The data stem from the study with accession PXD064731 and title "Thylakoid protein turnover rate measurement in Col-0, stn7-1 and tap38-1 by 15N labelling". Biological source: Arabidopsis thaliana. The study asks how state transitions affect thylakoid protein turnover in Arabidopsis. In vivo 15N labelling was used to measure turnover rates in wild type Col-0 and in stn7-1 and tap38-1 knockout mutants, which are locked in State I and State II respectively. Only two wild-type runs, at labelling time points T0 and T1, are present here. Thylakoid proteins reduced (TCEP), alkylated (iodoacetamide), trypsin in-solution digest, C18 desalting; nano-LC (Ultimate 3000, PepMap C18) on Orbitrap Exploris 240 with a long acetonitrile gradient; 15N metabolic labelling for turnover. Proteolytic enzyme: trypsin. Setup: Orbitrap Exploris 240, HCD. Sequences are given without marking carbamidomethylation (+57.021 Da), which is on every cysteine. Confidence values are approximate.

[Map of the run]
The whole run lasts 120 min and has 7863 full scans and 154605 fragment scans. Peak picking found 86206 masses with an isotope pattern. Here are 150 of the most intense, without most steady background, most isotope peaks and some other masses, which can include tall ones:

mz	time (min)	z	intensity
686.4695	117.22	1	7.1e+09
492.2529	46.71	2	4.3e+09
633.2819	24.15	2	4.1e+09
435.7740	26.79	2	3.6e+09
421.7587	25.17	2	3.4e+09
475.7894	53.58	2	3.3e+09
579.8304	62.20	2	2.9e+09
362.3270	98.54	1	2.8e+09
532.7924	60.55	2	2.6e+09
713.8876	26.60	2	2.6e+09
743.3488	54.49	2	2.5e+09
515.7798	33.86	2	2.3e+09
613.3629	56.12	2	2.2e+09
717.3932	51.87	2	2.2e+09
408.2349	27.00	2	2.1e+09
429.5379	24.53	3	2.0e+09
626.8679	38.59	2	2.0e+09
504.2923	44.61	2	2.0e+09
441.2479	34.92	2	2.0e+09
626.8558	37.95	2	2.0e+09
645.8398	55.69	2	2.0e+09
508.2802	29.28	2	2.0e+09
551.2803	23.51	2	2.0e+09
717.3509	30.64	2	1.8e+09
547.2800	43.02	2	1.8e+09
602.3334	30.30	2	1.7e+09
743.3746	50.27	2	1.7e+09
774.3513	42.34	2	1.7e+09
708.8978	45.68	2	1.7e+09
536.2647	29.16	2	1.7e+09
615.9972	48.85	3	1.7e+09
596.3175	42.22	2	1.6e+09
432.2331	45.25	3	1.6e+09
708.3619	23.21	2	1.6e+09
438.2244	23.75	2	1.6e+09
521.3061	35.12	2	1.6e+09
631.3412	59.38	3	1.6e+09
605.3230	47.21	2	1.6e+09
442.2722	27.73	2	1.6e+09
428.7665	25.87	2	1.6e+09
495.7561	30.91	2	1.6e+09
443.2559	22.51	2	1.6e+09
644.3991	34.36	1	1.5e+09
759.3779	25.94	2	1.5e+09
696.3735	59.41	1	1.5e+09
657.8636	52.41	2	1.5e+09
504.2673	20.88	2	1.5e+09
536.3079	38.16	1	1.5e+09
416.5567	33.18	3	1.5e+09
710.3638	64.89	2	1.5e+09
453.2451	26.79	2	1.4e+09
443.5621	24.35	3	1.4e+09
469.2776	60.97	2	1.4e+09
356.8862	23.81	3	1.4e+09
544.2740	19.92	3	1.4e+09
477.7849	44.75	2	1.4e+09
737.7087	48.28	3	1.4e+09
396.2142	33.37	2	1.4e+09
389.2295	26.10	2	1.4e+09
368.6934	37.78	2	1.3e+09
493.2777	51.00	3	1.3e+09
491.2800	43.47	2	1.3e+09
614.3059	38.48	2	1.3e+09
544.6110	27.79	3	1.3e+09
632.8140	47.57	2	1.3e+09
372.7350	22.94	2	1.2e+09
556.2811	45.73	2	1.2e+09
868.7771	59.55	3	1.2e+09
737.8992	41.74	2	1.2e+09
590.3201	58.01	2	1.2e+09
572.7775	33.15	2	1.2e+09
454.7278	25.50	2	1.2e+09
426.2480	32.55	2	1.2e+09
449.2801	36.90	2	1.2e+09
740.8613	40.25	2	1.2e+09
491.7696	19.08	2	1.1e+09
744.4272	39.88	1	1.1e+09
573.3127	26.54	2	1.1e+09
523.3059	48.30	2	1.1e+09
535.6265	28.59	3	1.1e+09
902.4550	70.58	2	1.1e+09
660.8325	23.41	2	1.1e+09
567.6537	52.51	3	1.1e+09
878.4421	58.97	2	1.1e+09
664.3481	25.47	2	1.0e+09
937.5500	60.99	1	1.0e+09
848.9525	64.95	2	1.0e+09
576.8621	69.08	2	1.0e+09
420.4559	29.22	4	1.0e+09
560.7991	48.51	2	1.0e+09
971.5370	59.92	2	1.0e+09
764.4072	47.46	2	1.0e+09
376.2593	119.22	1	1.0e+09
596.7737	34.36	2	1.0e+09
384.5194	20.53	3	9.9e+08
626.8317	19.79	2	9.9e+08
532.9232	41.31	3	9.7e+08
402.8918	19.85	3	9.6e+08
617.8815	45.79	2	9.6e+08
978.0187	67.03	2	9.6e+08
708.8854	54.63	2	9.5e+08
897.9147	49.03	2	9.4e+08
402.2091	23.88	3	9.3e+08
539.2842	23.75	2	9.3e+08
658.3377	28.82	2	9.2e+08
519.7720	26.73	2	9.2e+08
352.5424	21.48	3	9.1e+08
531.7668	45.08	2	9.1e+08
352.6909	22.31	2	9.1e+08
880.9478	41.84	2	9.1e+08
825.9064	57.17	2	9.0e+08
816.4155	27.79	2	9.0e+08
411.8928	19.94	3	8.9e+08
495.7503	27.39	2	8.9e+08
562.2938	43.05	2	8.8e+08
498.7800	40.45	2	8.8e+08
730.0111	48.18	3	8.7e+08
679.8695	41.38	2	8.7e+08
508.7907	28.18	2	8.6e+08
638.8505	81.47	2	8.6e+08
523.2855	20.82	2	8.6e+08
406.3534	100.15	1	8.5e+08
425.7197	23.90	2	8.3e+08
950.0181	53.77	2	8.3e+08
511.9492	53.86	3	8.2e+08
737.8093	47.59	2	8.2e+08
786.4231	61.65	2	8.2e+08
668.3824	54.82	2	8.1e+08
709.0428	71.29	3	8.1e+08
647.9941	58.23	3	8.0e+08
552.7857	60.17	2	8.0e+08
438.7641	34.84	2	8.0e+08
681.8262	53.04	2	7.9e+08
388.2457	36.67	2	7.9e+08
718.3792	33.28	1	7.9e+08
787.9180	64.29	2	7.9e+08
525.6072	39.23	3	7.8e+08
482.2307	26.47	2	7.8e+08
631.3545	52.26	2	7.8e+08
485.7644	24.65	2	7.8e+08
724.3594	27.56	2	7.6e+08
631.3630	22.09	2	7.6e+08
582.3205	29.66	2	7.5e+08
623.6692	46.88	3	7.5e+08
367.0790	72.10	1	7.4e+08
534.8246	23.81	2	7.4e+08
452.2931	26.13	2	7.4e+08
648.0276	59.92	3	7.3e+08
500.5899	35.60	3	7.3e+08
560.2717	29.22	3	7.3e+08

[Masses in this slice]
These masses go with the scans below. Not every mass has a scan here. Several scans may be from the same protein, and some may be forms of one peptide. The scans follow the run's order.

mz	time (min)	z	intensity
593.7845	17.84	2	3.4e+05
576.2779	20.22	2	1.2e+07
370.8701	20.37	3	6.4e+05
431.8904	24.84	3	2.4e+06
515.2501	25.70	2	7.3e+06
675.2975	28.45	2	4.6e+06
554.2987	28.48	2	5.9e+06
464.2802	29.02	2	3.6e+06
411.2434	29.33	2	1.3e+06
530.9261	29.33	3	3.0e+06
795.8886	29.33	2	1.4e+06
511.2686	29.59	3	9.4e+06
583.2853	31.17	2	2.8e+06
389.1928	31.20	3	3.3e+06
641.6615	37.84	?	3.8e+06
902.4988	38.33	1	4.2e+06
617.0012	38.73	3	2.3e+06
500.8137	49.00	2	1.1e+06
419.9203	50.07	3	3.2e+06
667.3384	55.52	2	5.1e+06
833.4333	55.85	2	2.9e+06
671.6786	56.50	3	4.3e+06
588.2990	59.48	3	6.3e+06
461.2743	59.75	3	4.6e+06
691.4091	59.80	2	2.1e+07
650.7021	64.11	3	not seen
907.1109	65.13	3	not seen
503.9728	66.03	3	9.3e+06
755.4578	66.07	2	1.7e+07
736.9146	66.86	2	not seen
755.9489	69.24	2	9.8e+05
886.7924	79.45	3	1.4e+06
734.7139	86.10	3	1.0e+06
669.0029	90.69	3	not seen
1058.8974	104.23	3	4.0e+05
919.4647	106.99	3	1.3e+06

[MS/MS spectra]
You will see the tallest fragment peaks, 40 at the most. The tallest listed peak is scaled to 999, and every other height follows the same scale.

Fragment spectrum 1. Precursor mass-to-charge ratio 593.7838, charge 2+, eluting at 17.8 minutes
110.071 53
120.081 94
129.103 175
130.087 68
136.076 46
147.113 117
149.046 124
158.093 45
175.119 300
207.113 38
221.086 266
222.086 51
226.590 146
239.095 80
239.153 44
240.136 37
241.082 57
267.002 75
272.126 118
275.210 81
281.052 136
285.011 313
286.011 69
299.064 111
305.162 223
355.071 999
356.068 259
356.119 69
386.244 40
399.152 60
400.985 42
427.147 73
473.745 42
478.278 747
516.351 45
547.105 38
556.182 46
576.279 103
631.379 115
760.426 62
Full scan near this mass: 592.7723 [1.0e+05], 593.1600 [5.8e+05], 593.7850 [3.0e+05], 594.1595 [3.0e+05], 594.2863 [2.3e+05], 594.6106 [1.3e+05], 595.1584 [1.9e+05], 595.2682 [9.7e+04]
What each peak is: 129.103 = y1-H2O, 130.087 = y1-NH3, 147.113 = y1, 241.082 = b2, 275.210 = y2, 386.244 = y3-NH3, 399.152 = a4, 427.147 = b4, 473.745 = y8(2+), 516.351 = y4, 631.379 = y5, 760.426 = y6
Candidates:
1. [Gln->pyro-Glu]-QEDAEDLQKK	90%

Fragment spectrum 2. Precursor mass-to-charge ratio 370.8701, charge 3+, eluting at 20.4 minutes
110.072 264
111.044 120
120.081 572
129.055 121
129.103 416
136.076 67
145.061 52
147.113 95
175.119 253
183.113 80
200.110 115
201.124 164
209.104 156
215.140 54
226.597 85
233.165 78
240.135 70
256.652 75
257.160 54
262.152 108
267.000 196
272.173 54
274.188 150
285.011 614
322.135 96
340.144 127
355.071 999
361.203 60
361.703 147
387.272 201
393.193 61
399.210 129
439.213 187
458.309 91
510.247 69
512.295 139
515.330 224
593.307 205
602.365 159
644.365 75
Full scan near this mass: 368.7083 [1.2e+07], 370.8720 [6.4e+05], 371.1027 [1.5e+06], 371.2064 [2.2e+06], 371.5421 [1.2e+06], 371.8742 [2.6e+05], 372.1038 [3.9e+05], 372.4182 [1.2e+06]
What each peak is: 120.081 = imm. F, 136.076 = imm. Y, 175.119 = y1, 233.165 = a2, 361.203 = y6(2+), 593.307 = y5
Candidates:
1. FLEKPYTGR	90%

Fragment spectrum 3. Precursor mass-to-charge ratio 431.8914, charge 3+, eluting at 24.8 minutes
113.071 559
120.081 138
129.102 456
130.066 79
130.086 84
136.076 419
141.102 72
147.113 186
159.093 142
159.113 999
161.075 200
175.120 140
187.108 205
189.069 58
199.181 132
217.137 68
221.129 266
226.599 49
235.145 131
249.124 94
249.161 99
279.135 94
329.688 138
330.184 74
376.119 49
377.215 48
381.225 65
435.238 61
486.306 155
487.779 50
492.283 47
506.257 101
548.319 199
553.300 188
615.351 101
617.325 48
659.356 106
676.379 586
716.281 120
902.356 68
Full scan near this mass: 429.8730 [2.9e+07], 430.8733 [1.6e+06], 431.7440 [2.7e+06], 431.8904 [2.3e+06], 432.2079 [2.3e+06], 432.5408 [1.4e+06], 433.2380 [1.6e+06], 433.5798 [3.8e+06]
What each peak is: 129.102 = y1-H2O, 130.086 = y1-NH3, 147.113 = y1, 161.075 = a2, 189.069 = b2, 487.779 = y8(2+), 553.300 = y9(2+)
Candidates:
1. GMMDELKDVKK	90%

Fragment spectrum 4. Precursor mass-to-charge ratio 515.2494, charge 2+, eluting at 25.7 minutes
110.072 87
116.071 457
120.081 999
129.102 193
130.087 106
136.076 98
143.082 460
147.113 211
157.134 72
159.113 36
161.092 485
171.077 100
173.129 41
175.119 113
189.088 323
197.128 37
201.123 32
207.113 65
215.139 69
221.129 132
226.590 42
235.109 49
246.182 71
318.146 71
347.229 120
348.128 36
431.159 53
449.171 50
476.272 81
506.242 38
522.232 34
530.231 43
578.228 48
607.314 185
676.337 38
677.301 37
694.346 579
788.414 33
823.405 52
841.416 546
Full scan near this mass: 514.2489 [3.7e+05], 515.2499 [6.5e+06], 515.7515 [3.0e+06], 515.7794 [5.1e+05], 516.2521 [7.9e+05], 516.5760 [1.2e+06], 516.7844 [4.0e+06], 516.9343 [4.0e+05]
What each peak is: 120.081 = imm. F, 129.102 = y1-H2O, 130.087 = y1-NH3, 147.113 = y1, 161.092 = a2, 171.077 = b2-H2O, 173.129 = int(TV-CO), 189.088 = b2, 201.123 = int(TV), 207.113 = int(FS-CO), 235.109 = int(FS), 246.182 = y2, 318.146 = b3-H2O, 347.229 = y3, 449.171 = int(SMET), 476.272 = y4, 506.242 = precursor-H2O(2+), 607.314 = y5, 676.337 = y6-H2O, 694.346 = y6, 823.405 = y7-H2O, 841.416 = y7
Candidates:
1. STFSMETVK	99%

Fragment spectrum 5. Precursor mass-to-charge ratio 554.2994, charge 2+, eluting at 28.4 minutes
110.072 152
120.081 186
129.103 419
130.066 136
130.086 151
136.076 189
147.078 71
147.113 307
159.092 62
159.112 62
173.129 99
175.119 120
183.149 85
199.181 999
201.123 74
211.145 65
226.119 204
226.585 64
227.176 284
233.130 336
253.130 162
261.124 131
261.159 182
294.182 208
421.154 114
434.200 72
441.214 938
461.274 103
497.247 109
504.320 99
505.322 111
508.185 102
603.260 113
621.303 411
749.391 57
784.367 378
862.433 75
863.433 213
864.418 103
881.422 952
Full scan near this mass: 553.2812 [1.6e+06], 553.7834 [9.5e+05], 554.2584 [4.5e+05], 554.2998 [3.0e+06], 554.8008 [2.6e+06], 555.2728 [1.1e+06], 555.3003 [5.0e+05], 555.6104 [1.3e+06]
What each peak is: 129.103 = y1-H2O, 130.086 = y1-NH3, 136.076 = imm. Y, 147.113 = y1, 173.129 = int(SI-CO), 183.149 = int(LP-CO), 199.181 = a2, 201.123 = int(SI), 211.145 = int(LP), 227.176 = b2, 233.130 = int(PY-CO), 261.124 = int(PY), 261.159 = y2, 421.154 = int(PYC), 441.214 = y7(2+), 461.274 = y4, 508.185 = int(PYCS), 621.303 = y5, 784.367 = y6, 881.422 = y7
Candidates:
1. ILPYCSINK	99%

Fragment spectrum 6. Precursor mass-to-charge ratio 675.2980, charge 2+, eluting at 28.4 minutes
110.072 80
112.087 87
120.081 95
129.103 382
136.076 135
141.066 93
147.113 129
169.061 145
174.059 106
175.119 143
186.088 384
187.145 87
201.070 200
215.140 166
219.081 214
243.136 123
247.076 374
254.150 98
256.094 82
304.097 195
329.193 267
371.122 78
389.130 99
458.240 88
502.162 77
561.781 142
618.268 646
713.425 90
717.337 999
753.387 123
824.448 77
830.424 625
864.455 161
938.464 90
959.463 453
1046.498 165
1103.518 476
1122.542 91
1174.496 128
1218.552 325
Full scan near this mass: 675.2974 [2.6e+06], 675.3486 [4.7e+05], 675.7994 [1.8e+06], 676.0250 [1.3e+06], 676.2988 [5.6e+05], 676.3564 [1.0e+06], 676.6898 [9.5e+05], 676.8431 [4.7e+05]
What each peak is: 112.087 = imm. R-NH3, 175.119 = y1, 215.140 = int(EI-CO), 219.081 = a2, 243.136 = int(EI), 247.076 = b2, 304.097 = b3, 329.193 = y3, 389.130 = int(DGSE), 458.240 = y4, 502.162 = b5-H2O, 618.268 = y5, 717.337 = y6, 830.424 = y7, 959.463 = y8, 1046.498 = y9, 1103.518 = y10, 1218.552 = y11
Candidates:
1. MDGSEIVCEGPR	99%

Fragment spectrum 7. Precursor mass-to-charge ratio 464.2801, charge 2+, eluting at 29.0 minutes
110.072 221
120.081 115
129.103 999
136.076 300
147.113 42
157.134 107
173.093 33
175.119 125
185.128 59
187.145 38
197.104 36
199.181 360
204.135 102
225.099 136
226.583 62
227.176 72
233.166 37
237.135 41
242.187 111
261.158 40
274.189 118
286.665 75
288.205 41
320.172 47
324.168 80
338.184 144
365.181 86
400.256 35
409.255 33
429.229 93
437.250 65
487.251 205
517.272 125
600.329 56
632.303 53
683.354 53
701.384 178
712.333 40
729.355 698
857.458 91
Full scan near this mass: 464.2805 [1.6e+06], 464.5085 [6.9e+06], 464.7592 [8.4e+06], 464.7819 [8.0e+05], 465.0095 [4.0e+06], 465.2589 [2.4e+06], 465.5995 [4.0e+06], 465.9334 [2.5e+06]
What each peak is: 129.103 = y1-H2O, 147.113 = y1, 199.181 = a2, 204.135 = y2, 227.176 = b2, 261.158 = y3, 487.251 = y5, 600.329 = y6, 701.384 = y7
Candidates:
1. LITLPEGGK	99%

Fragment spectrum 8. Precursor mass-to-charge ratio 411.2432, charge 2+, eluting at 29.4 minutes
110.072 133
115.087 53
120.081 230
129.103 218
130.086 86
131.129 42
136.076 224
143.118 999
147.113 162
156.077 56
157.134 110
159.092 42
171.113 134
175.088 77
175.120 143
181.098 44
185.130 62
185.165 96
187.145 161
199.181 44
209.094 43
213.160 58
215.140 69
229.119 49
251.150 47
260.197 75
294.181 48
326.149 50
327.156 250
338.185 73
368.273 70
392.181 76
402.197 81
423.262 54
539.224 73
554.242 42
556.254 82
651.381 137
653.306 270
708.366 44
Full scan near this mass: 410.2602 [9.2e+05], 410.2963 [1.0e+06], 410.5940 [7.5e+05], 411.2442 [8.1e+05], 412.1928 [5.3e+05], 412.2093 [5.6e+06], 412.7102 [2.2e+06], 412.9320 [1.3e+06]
What each peak is: 129.103 = y1-H2O, 130.086 = y1-NH3, 136.076 = imm. Y, 143.118 = a2, 147.113 = y1, 171.113 = b2, 260.197 = y2, 392.181 = int(DIY), 423.262 = y3
Candidates:
1. AVDIYLK	95%

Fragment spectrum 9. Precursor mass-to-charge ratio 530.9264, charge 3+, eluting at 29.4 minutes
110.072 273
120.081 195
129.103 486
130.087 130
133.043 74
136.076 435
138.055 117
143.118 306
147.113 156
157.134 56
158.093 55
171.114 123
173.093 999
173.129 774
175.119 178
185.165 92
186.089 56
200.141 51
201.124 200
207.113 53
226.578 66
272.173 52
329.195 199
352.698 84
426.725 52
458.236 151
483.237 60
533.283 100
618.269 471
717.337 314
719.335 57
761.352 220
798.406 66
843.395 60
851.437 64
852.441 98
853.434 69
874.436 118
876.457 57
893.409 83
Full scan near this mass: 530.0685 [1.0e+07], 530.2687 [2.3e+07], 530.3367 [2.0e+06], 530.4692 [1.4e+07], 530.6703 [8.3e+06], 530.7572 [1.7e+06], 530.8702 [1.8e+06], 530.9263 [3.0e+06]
Against scan 6, this peptide measures about 241.18 Da heavier. Shared peaks include scan 6's y1, y3, y4, y5 and y6.
What each peak is: 133.043 = imm. C(cam), 158.093 = y1-NH3, 175.119 = y1, 272.173 = y2, 329.195 = y3, 458.236 = y4, 618.269 = y5, 717.337 = y6, 761.352 = b7, 874.436 = b8
Candidates:
1. LKMDGSEIVCEGPR	98%

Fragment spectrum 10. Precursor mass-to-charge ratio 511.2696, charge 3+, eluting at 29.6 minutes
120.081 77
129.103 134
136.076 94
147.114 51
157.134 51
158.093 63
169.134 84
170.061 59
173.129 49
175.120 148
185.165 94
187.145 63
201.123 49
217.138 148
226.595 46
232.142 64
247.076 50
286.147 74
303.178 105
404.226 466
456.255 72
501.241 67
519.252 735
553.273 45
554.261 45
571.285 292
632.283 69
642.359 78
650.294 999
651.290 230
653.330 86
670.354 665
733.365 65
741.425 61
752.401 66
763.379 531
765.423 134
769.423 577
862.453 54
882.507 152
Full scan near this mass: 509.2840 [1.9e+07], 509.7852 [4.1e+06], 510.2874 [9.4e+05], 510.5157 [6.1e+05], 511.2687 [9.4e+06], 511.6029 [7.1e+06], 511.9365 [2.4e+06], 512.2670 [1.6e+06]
What each peak is: 158.093 = y1-NH3, 175.120 = y1, 232.142 = y2, 247.076 = int(MD), 286.147 = b5(2+), 303.178 = y3, 404.226 = y4, 456.255 = b4, 501.241 = y5-H2O, 519.252 = y5, 553.273 = b5-H2O, 554.261 = b5-NH3, 571.285 = b5, 632.283 = y6-H2O, 642.359 = a6, 650.294 = y6, 653.330 = b6-NH3, 670.354 = b6, 741.425 = a7, 752.401 = b7-NH3, 763.379 = y7, 769.423 = b7, 862.453 = y8, 882.507 = b8
Candidates:
1. KNNVDVVIMDTAGR	99%

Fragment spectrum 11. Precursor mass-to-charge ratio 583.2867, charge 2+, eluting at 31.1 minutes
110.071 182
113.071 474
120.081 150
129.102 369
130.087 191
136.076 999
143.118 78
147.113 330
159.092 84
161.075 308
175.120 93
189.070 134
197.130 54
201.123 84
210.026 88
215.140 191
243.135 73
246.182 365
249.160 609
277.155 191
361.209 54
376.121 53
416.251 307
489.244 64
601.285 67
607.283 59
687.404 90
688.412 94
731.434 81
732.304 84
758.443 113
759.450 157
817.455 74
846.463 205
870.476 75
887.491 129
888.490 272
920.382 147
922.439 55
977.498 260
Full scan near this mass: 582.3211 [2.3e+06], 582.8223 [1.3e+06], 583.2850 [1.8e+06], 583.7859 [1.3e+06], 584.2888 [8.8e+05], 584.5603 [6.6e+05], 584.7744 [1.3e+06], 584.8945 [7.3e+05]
What each peak is: 129.102 = y1-H2O, 130.087 = y1-NH3, 147.113 = y1, 161.075 = a2, 189.070 = b2, 246.182 = y2, 361.209 = y3, 376.121 = int(MDE), 731.434 = y6, 846.463 = y7, 920.382 = b8, 977.498 = y8
Candidates:
1. GMMDELKDVK	99%
Probable co-eluting peptide: YLEAGTLPTAK, 2+, precursor 582.32. Ions: 277.155 = b2, 416.251 = y4, 687.404 = y7, 758.443 = y8, 887.491 = y9

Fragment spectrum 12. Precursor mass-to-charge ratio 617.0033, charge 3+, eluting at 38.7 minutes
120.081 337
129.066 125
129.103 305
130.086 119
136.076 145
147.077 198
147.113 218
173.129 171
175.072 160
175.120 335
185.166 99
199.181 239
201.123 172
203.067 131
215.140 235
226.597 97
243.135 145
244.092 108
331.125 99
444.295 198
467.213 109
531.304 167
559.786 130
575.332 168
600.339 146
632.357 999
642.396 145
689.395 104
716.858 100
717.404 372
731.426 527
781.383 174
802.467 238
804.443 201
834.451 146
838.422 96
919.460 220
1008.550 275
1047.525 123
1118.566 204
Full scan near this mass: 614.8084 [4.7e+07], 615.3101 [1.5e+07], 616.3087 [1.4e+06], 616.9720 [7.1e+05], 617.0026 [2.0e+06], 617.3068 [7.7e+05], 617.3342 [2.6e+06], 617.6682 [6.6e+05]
What each peak is: 120.081 = imm. F, 175.072 = int(SD-CO), 175.120 = y1, 203.067 = int(SD), 244.092 = int(DQ), 331.125 = int(SDQ), 444.295 = y4, 531.304 = b4, 559.786 = b10(2+), 575.332 = y5, 632.357 = y6, 717.404 = b6, 731.426 = y7, 781.383 = b15(2+), 802.467 = y8, 804.443 = b7, 838.422 = y16-NH3(2+), 919.460 = b8, 1047.525 = b9, 1118.566 = b10
Candidates:
1. RFVQSVSDQAVGMGVIR	99%

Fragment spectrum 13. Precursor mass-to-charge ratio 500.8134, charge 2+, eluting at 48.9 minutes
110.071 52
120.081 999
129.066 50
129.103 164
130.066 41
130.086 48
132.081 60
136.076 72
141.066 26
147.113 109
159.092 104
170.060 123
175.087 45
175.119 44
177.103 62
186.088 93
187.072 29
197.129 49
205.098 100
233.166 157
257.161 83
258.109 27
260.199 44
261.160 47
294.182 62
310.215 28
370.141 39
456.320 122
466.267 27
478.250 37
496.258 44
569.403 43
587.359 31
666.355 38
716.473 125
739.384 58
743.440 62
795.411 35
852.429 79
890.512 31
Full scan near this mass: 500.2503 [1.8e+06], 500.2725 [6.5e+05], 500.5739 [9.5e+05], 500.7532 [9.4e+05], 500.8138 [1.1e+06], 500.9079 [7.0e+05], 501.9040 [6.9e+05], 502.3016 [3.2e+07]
What each peak is: 120.081 = imm. F, 129.066 = b2, 129.103 = y1-H2O, 130.086 = y1-NH3, 147.113 = y1, 186.088 = b3, 197.129 = int(PV), 233.166 = int(FL-CO), 260.199 = y2, 261.160 = int(FL), 310.215 = int(LPV), 456.320 = y4, 569.403 = y5, 716.473 = y6
Candidates:
1. AGGVFLPVIK	99%

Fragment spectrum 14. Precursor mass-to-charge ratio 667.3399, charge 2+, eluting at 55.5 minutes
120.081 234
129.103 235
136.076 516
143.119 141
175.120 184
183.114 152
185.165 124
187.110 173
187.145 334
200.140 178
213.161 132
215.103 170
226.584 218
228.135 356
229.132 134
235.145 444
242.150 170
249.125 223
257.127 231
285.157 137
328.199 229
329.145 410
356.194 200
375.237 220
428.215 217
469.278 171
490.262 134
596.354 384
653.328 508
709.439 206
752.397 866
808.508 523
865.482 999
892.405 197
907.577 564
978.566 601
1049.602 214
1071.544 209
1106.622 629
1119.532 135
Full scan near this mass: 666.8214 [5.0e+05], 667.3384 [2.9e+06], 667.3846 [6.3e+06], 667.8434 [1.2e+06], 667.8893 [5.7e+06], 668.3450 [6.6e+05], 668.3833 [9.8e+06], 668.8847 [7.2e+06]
What each peak is: 120.081 = imm. F, 129.103 = y1-H2O, 136.076 = imm. Y, 235.145 = a2, 1071.544 = y9
Candidates:
1. VYSDLAIDYFK	60%
2. other	40%

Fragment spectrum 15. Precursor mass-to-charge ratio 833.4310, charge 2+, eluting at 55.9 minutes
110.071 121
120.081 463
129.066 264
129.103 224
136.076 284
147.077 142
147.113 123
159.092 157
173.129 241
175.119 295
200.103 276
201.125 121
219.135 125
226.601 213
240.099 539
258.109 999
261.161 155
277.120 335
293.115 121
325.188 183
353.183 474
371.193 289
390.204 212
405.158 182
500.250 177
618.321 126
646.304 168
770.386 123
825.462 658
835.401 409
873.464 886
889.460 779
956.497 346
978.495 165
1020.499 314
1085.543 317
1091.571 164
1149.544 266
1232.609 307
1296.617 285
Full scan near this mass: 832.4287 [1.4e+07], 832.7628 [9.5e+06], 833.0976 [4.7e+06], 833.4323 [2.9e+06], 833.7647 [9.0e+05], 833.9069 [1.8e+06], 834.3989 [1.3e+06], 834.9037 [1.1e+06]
What each peak is: -
Candidates: no reliable match

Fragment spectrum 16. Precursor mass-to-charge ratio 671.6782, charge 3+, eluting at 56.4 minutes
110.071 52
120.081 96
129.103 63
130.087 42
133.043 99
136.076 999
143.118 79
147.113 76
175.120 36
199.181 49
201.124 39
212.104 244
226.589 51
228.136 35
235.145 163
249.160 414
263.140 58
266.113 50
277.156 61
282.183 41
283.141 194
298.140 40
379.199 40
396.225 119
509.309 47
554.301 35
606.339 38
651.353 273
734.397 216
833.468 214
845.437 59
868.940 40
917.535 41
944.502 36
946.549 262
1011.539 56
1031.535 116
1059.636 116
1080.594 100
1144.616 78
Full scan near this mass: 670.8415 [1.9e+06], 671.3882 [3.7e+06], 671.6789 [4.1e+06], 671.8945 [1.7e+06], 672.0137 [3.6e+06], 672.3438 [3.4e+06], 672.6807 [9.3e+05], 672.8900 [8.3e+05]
What each peak is: 110.071 = imm. H, 120.081 = imm. F, 129.103 = y1-H2O, 130.087 = y1-NH3, 136.076 = imm. Y, 147.113 = y1, 201.124 = int(SI), 228.136 = int(LN), 249.160 = a2, 277.156 = b2, 554.301 = y4, 651.353 = y5, 845.437 = y7, 868.940 = y15(2+), 944.502 = y8, 1031.535 = y9, 1144.616 = y10
Candidates:
1. YLNSIN[Deamidated]YLSVGHPPFYK	50%
2. YLN[Deamidated]SINYLSVGHPPFYK	45%
The peaks do not settle the modification site.

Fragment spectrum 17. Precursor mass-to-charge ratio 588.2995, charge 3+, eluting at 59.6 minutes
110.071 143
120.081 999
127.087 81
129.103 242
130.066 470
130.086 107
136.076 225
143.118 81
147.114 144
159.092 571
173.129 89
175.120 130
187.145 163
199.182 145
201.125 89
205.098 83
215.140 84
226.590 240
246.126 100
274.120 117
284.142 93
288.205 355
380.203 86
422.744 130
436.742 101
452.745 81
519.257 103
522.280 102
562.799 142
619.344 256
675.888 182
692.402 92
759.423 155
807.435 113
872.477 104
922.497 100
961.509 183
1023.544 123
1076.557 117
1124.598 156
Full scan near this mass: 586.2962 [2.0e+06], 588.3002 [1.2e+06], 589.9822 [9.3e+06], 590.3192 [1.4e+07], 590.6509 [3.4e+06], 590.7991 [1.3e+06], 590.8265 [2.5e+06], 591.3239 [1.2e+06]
What each peak is: 120.081 = imm. F, 129.103 = y1-H2O, 130.086 = y1-NH3, 147.114 = y1, 159.092 = imm. W, 452.745 = y8(2+), 519.257 = b4, 692.402 = y6, 807.435 = y7, 961.509 = y9
Candidates:
1. NKEFPWGPDGLFEVK	90%

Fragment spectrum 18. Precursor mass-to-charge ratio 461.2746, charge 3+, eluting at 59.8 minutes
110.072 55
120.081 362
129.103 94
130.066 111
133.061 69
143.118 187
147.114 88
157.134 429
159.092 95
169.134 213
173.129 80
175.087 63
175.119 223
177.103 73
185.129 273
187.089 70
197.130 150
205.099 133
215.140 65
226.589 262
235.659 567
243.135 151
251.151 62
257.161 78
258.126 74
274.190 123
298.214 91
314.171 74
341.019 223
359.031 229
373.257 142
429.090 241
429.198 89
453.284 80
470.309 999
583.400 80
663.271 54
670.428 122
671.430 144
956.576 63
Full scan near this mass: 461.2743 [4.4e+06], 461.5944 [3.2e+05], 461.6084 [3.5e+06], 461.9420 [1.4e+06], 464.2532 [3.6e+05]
What each peak is: 157.134 = a2, 169.134 = int(PV-CO), 175.119 = y1, 185.129 = b2, 197.130 = int(PV), 215.140 = int(LE-CO), 235.659 = y4(2+), 243.135 = int(LE), 257.161 = y2-NH3, 274.190 = y2, 298.214 = b3, 314.171 = int(LEA), 373.257 = y3, 429.198 = int(LEAD), 453.284 = y4-NH3, 470.309 = y4, 583.400 = y5, 670.428 = y6
Candidates:
1. ALLEADVSLPVVR	99%

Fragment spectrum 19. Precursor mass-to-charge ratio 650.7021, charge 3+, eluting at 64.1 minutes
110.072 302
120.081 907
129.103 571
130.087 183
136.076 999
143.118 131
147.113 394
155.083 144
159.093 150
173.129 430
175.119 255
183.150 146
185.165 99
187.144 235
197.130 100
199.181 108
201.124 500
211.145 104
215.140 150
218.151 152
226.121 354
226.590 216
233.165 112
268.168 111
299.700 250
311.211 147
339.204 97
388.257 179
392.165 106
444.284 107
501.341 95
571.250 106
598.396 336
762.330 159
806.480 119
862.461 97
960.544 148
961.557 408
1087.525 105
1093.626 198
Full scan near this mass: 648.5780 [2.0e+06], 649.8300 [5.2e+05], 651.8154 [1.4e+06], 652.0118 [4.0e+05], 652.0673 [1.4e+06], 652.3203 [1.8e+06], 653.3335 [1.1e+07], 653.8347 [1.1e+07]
What each peak is: 120.081 = imm. F, 129.103 = y1-H2O, 130.087 = y1-NH3, 147.113 = y1, 173.129 = a2, 201.124 = b2, 444.284 = y4, 806.480 = y7, 1093.626 = y10
Candidates:
1. LSDDSLLLSSISFKPSLK	90%

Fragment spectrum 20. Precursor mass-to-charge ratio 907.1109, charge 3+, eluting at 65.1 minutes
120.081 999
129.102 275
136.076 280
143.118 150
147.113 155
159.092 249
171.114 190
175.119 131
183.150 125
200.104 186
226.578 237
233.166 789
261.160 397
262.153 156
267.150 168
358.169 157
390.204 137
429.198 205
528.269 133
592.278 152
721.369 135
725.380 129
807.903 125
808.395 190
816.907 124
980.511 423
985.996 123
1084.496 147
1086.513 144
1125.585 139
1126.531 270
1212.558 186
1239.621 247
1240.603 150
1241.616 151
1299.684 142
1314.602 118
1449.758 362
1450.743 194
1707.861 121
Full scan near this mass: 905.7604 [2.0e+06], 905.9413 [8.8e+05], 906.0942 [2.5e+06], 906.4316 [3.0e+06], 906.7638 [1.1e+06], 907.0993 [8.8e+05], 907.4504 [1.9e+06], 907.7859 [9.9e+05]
What each peak is: 120.081 = imm. F, 129.102 = y1-H2O, 136.076 = imm. Y, 147.113 = y1, 233.166 = a2, 261.160 = b2, 390.204 = b3, 725.380 = y12(2+), 1126.531 = y9, 1239.621 = y10, 1449.758 = y12, 1707.861 = y15
Candidates:
1. FLEASMAYVSGNPILSDEEYDKLK	90%

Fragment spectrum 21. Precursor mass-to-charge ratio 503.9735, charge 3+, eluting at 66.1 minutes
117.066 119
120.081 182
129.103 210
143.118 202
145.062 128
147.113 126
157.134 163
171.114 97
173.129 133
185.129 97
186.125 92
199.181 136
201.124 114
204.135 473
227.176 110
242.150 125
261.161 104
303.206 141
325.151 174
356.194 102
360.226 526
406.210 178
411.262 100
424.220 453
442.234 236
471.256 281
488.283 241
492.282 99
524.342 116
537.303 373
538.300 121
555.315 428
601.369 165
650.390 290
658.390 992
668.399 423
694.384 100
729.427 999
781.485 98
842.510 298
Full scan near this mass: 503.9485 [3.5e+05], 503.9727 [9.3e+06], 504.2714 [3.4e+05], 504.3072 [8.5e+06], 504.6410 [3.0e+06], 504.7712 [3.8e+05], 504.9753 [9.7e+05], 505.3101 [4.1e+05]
What each peak is: 117.066 = a2, 129.103 = y1-H2O, 143.118 = int(GL-CO), 145.062 = b2, 147.113 = y1, 157.134 = int(LA-CO), 171.114 = int(GL), 173.129 = int(TV-CO), 185.129 = int(LA), 186.125 = y2-H2O, 199.181 = int(IL-CO), 201.124 = int(TV), 204.135 = y2, 227.176 = int(IL), 242.150 = int(LQ), 303.206 = y3, 325.151 = b4-H2O, 356.194 = int(GLQG), 360.226 = y4, 411.262 = int(PTVI), 424.220 = b5-H2O, 442.234 = b5, 471.256 = y5-NH3, 488.283 = y5, 537.303 = b6-H2O, 555.315 = b6, 601.369 = y6, 650.390 = b7-H2O, 658.390 = y7, 668.399 = b7, 729.427 = y8, 781.485 = b8, 842.510 = y9
Candidates:
1. SGPTVILLAGLQGVGK	99%

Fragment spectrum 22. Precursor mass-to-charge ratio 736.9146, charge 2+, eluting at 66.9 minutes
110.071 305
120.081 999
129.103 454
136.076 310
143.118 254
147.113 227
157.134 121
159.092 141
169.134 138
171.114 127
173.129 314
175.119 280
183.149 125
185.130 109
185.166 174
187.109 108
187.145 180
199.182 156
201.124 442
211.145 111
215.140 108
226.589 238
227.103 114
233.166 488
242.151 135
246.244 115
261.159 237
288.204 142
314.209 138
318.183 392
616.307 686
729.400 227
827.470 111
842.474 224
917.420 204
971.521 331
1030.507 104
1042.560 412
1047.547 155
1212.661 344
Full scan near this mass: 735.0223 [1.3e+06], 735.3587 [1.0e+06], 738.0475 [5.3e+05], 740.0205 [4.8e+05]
What each peak is: 120.081 = imm. F, 143.118 = int(IG-CO), 157.134 = int(LA-CO), 171.114 = int(IG), 175.119 = y1, 183.149 = int(IP-CO), 185.130 = int(LA), 211.145 = int(IP), 227.103 = int(PE), 233.166 = a2, 242.151 = int(GLA), 261.159 = b2, 318.183 = b3, 616.307 = y5, 729.400 = y6, 842.474 = y7, 971.521 = y8, 1042.560 = y9, 1212.661 = y11
Candidates:
1. FIGLAELIPEQSR	99%

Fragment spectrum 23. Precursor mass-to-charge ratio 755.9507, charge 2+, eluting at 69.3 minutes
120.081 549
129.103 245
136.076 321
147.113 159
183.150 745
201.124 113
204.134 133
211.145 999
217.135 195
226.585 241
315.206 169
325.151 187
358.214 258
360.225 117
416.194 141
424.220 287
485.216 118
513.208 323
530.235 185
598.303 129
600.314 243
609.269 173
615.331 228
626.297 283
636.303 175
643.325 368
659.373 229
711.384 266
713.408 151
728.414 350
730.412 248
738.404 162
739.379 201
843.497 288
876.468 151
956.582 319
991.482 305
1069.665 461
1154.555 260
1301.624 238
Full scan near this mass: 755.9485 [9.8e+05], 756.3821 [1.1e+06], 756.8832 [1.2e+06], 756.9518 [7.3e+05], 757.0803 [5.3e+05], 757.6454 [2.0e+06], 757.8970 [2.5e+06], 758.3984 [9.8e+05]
Relative to scan 21, this peptide measures about 0.99 Da heavier. Shared peaks include scan 21's y1, y2 and y4. Shifted by that mass: scan 21's y7 to 659.373, y8 to 730.412, y9 to 843.497.
What each peak is: 129.103 = y1-H2O, 147.113 = y1, 204.134 = y2, 325.151 = b4-H2O, 360.225 = y4, 424.220 = b5-H2O, 659.373 = y7, 730.412 = y8, 843.497 = y9, 956.582 = y10, 1069.665 = y11
Candidates:
1. SGPTVILLAGLQ[Deamidated]GVGK	95%

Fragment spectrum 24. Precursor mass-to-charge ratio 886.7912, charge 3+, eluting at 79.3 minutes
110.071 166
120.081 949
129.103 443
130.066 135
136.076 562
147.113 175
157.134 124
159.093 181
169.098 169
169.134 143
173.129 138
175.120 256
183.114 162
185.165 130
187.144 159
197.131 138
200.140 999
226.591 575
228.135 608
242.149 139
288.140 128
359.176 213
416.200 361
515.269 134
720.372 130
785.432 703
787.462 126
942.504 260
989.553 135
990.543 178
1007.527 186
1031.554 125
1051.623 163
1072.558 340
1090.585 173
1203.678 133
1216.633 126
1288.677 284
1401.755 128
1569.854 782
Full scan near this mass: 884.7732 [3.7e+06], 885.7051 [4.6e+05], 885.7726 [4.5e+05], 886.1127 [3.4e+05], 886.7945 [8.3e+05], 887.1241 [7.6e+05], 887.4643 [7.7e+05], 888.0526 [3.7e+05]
What each peak is: 129.103 = y1-H2O, 147.113 = y1, 169.098 = int(PA), 200.140 = a2, 228.135 = b2, 288.140 = int(MGV), 359.176 = b3, 416.200 = b4, 515.269 = b5, 785.432 = y15(2+), 787.462 = y7, 942.504 = y19(2+), 1031.554 = y9, 1072.558 = y21(2+), 1288.677 = y12, 1401.755 = y13, 1569.854 = y15
Candidates:
1. NLMGVMEGGSIPALSGLEDALKAEQK	90%

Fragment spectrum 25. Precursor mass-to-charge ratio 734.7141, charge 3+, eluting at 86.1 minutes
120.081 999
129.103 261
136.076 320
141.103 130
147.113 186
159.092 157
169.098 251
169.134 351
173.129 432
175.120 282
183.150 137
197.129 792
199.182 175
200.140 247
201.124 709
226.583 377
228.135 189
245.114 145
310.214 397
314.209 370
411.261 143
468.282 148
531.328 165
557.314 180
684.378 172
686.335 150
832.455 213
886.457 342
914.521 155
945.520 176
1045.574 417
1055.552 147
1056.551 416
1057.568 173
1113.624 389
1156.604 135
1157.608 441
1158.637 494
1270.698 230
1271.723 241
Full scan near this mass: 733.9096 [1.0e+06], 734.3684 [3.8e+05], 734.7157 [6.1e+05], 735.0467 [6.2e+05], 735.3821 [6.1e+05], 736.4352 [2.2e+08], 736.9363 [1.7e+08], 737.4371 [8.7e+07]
Compared with scan 24, this peptide measures about 456.23 Da lighter. Shared peaks include scan 24's b2 and y1. Moved by the same mass, divided by the ion's charge: scan 24's y12 to 832.455 (y8 here), y13 to 945.520 (y9 here), y15 to 1113.624 (y11 here), y15(2+) to 557.314 (y11(2+) here).
What each peak is: 129.103 = y1-H2O, 147.113 = y1, 200.140 = a2, 228.135 = b2, 314.209 = y3-NH3, 557.314 = y11(2+), 832.455 = y8, 945.520 = y9, 1113.624 = y11
Candidates:
1. NLMGVMEGGSIPALSGLEDALK	60%
2. other	40%

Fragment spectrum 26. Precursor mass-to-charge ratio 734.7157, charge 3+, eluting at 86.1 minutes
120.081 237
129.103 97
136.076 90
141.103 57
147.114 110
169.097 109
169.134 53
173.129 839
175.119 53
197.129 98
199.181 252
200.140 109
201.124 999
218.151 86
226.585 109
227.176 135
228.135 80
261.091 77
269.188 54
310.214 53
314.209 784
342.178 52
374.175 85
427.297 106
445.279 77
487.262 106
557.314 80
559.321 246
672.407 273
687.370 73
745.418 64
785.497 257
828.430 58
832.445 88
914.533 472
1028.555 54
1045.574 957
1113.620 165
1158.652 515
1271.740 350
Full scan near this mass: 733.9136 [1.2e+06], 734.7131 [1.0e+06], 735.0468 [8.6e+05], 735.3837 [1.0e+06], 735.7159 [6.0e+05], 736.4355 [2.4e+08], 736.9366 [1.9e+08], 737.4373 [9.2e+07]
Against scan 24, the neutral mass is about 456.23 Da lighter. Recurring here: scan 24's b2 and y1. Moved by the same mass, divided by the ion's charge: that scan's y12 to 832.445 (y8 here), y15 to 1113.620 (y11 here), y15(2+) to 557.314 (y11(2+) here).
What each peak is: 129.103 = y1-H2O, 147.114 = y1, 200.140 = a2, 228.135 = b2, 314.209 = y3-NH3, 557.314 = y11(2+), 745.418 = y7, 832.445 = y8, 1113.620 = y11
Candidates:
1. NLMGVMEGGSIPALSGLEDALK	60%
2. other	40%

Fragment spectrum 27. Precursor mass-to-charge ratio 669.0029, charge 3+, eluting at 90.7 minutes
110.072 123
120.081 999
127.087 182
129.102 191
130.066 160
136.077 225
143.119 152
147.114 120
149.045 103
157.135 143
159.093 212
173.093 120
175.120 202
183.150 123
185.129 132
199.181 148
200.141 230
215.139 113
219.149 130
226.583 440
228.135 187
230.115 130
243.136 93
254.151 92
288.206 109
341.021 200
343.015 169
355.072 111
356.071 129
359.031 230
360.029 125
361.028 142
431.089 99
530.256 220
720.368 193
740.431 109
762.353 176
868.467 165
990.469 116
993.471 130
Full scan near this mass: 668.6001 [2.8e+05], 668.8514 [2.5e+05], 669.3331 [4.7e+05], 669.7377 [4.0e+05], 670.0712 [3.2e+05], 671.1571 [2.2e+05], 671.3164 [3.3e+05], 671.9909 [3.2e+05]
What each peak is: 175.120 = y1, 200.141 = a2, 228.135 = b2, 530.256 = y4, 762.353 = y6, 990.469 = y8
Candidates:
1. NLLVMEAMIEVMTPEER	90%

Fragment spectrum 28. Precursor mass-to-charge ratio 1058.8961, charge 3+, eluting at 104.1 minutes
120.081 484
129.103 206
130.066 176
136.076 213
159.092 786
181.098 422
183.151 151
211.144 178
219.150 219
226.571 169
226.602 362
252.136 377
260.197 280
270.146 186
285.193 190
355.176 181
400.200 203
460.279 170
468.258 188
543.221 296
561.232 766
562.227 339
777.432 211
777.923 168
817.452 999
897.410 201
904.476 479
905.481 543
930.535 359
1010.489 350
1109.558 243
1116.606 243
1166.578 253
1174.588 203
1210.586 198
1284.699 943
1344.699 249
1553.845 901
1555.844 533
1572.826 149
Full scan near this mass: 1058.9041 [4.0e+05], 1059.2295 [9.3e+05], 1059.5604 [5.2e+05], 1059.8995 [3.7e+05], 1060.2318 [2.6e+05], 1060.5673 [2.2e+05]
What each peak is: 120.081 = imm. F, 129.103 = y1-H2O, 136.076 = imm. Y, 159.092 = imm. W, 183.151 = int(IP-CO), 211.144 = int(IP), 219.150 = a2, 252.136 = int(PTA-H2O), 260.197 = y2, 270.146 = int(PTA), 355.176 = int(PAW), 400.200 = int(GWVG), 777.432 = y14(2+), 817.452 = y7, 897.410 = b8, 930.535 = y8, 1010.489 = b9, 1109.558 = b10, 1116.606 = y9, 1166.578 = b11, 1284.699 = y11, 1553.845 = y14
Candidates:
1. VFETGEYALVGWVGIPTAPAWLPTDMLIK	90%

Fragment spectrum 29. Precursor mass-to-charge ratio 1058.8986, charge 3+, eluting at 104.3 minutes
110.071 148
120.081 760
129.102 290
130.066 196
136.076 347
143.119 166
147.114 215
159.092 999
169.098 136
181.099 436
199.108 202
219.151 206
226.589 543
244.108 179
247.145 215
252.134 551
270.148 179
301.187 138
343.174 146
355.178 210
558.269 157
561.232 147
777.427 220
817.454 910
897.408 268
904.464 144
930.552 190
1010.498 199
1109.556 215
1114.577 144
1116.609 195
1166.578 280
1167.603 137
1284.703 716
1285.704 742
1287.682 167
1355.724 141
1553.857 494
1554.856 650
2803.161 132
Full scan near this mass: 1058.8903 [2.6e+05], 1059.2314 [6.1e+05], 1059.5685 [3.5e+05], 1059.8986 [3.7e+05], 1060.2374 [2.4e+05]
Same precursor as scan 28 and at about the same time. Recurring here: scan 28's b9, b10, b11, y7, y9, y11, y14 and y14(2+).
What each peak is: 120.081 = imm. F, 129.102 = y1-H2O, 136.076 = imm. Y, 147.114 = y1, 159.092 = imm. W, 169.098 = int(AP), 181.099 = int(PT-H2O), 199.108 = int(PT), 219.151 = a2, 244.108 = int(GW), 247.145 = b2, 252.134 = int(PTA-H2O), 270.148 = int(PTA), 355.178 = int(PAW), 777.427 = y14(2+), 817.454 = y7, 897.408 = b8, 1010.498 = b9, 1109.556 = b10, 1116.609 = y9, 1166.578 = b11, 1284.703 = y11, 1285.704 = y11 13C, 1355.724 = y12, 1553.857 = y14, 1554.856 = y14 13C
Candidates:
1. VFETGEYALVGWVGIPTAPAWLPTDMLIK	90%

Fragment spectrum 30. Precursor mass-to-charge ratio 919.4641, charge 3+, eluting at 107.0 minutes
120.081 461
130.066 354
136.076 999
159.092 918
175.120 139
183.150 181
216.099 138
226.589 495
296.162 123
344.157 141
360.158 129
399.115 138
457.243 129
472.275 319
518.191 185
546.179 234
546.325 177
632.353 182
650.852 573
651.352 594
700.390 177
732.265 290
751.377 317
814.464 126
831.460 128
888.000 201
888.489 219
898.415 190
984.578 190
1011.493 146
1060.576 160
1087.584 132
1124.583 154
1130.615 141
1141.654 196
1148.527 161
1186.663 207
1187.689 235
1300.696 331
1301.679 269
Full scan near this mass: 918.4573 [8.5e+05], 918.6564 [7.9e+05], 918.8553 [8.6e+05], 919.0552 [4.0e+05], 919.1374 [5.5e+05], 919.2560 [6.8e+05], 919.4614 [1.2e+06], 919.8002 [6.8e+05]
What each peak is: 120.081 = imm. F, 296.162 = b3-H2O, 546.325 = y5, 1141.654 = y11
Candidates:
1. [Acetyl]-ASLNPFDLLGDDAEDPSQLAVALSQK	60%
2. other	40%

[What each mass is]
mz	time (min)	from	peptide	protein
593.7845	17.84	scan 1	[Gln->pyro-Glu]-QEDAEDLQKK	FFC
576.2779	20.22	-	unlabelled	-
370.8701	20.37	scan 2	FLEKPYTGR	KIN14B
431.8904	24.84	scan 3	GMMDELKDVKK	FFC
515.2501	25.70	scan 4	STFSMETVK	AT4g30010/F6G3_40 (Q9SZV4)
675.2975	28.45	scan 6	MDGSEIVCEGPR	PGRL1B
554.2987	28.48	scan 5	ILPYCSINK	PGRL1B
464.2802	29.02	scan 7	LITLPEGGK	PGRL1B
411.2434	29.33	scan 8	AVDIYLK	SR1IP1 (or a close relative)
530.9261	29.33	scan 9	LKMDGSEIVCEGPR	PGRL1B
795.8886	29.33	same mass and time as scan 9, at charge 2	LKMDGSEIVCEGPR	PGRL1B
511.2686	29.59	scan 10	KNNVDVVIMDTAGR	FFC
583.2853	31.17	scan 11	GMMDELKDVK	FFC
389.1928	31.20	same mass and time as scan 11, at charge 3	GMMDELKDVK	FFC
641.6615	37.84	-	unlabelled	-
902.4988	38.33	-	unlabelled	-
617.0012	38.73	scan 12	RFVQSVSDQAVGMGVIR	FFC
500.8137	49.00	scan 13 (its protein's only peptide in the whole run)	AGGVFLPVIK	DIT2-2 (rests on one peptide)
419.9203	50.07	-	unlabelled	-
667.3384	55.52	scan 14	VYSDLAIDYFK (uncertain)	PGRL1B, if the peptide is right
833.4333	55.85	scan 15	unlabelled	-
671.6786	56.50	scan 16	YLNSIN[Deamidated]YLSVGHPPFYK (site uncertain)	ndhO
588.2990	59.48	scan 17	NKEFPWGPDGLFEVK	COX6A
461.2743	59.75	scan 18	ALLEADVSLPVVR	FFC
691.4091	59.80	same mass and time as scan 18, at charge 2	ALLEADVSLPVVR	FFC
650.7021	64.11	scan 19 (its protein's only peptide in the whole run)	LSDDSLLLSSISFKPSLK	At4g06599 (rests on one peptide)
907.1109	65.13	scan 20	FLEASMAYVSGNPILSDEEYDKLK	PGRL1B
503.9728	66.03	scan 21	SGPTVILLAGLQGVGK	FFC
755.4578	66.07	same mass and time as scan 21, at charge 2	SGPTVILLAGLQGVGK	FFC
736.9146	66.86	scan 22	FIGLAELIPEQSR	SR1IP1
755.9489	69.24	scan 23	SGPTVILLAGLQ[Deamidated]GVGK	FFC
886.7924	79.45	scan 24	NLMGVMEGGSIPALSGLEDALKAEQK	FFC
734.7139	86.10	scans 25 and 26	NLMGVMEGGSIPALSGLEDALK (uncertain)	FFC, if the peptide is right
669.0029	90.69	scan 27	NLLVMEAMIEVMTPEER	FFC
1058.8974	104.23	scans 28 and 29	VFETGEYALVGWVGIPTAPAWLPTDMLIK	ndhO
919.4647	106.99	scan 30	[Acetyl]-ASLNPFDLLGDDAEDPSQLAVALSQK (uncertain)	RGGC, if the peptide is right

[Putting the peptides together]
- Scans 1, 3, 10, 11, 12, 18, 21, 23, 24 and 27: 9 peptides of Signal recognition particle subunit SRP54, chloroplastic (FFC, P37107). These scans cover residues 113-142, 174-189, 256-269, 275-285, 388-397, 445-461 and 504-529 of its 564 residues. Scans 25 and 26 may belong here too.
- Scans 5, 6, 7, 9 and 20: 5 peptides of PGR5-like protein 1B, chloroplastic (PGRL1B, Q8GYC7). These scans cover residues 67-75, 132-155, 158-171 and 304-312 of its 313 residues. Scan 14 may belong here too.
- Scans 8 and 22: 2 peptides of BTB/POZ domain-containing protein SR1IP1 (SR1IP1, Q66GP0). These scans cover residues 396-408 and 417-423 of its 604 residues. 1 of the peptides could also come from a close relative.
- Scans 16, 28 and 29: 2 peptides of NAD(P)H-quinone oxidoreductase subunit O, chloroplastic (ndhO, Q9S829). These scans cover residues 88-104 and 121-149 of its 158 residues.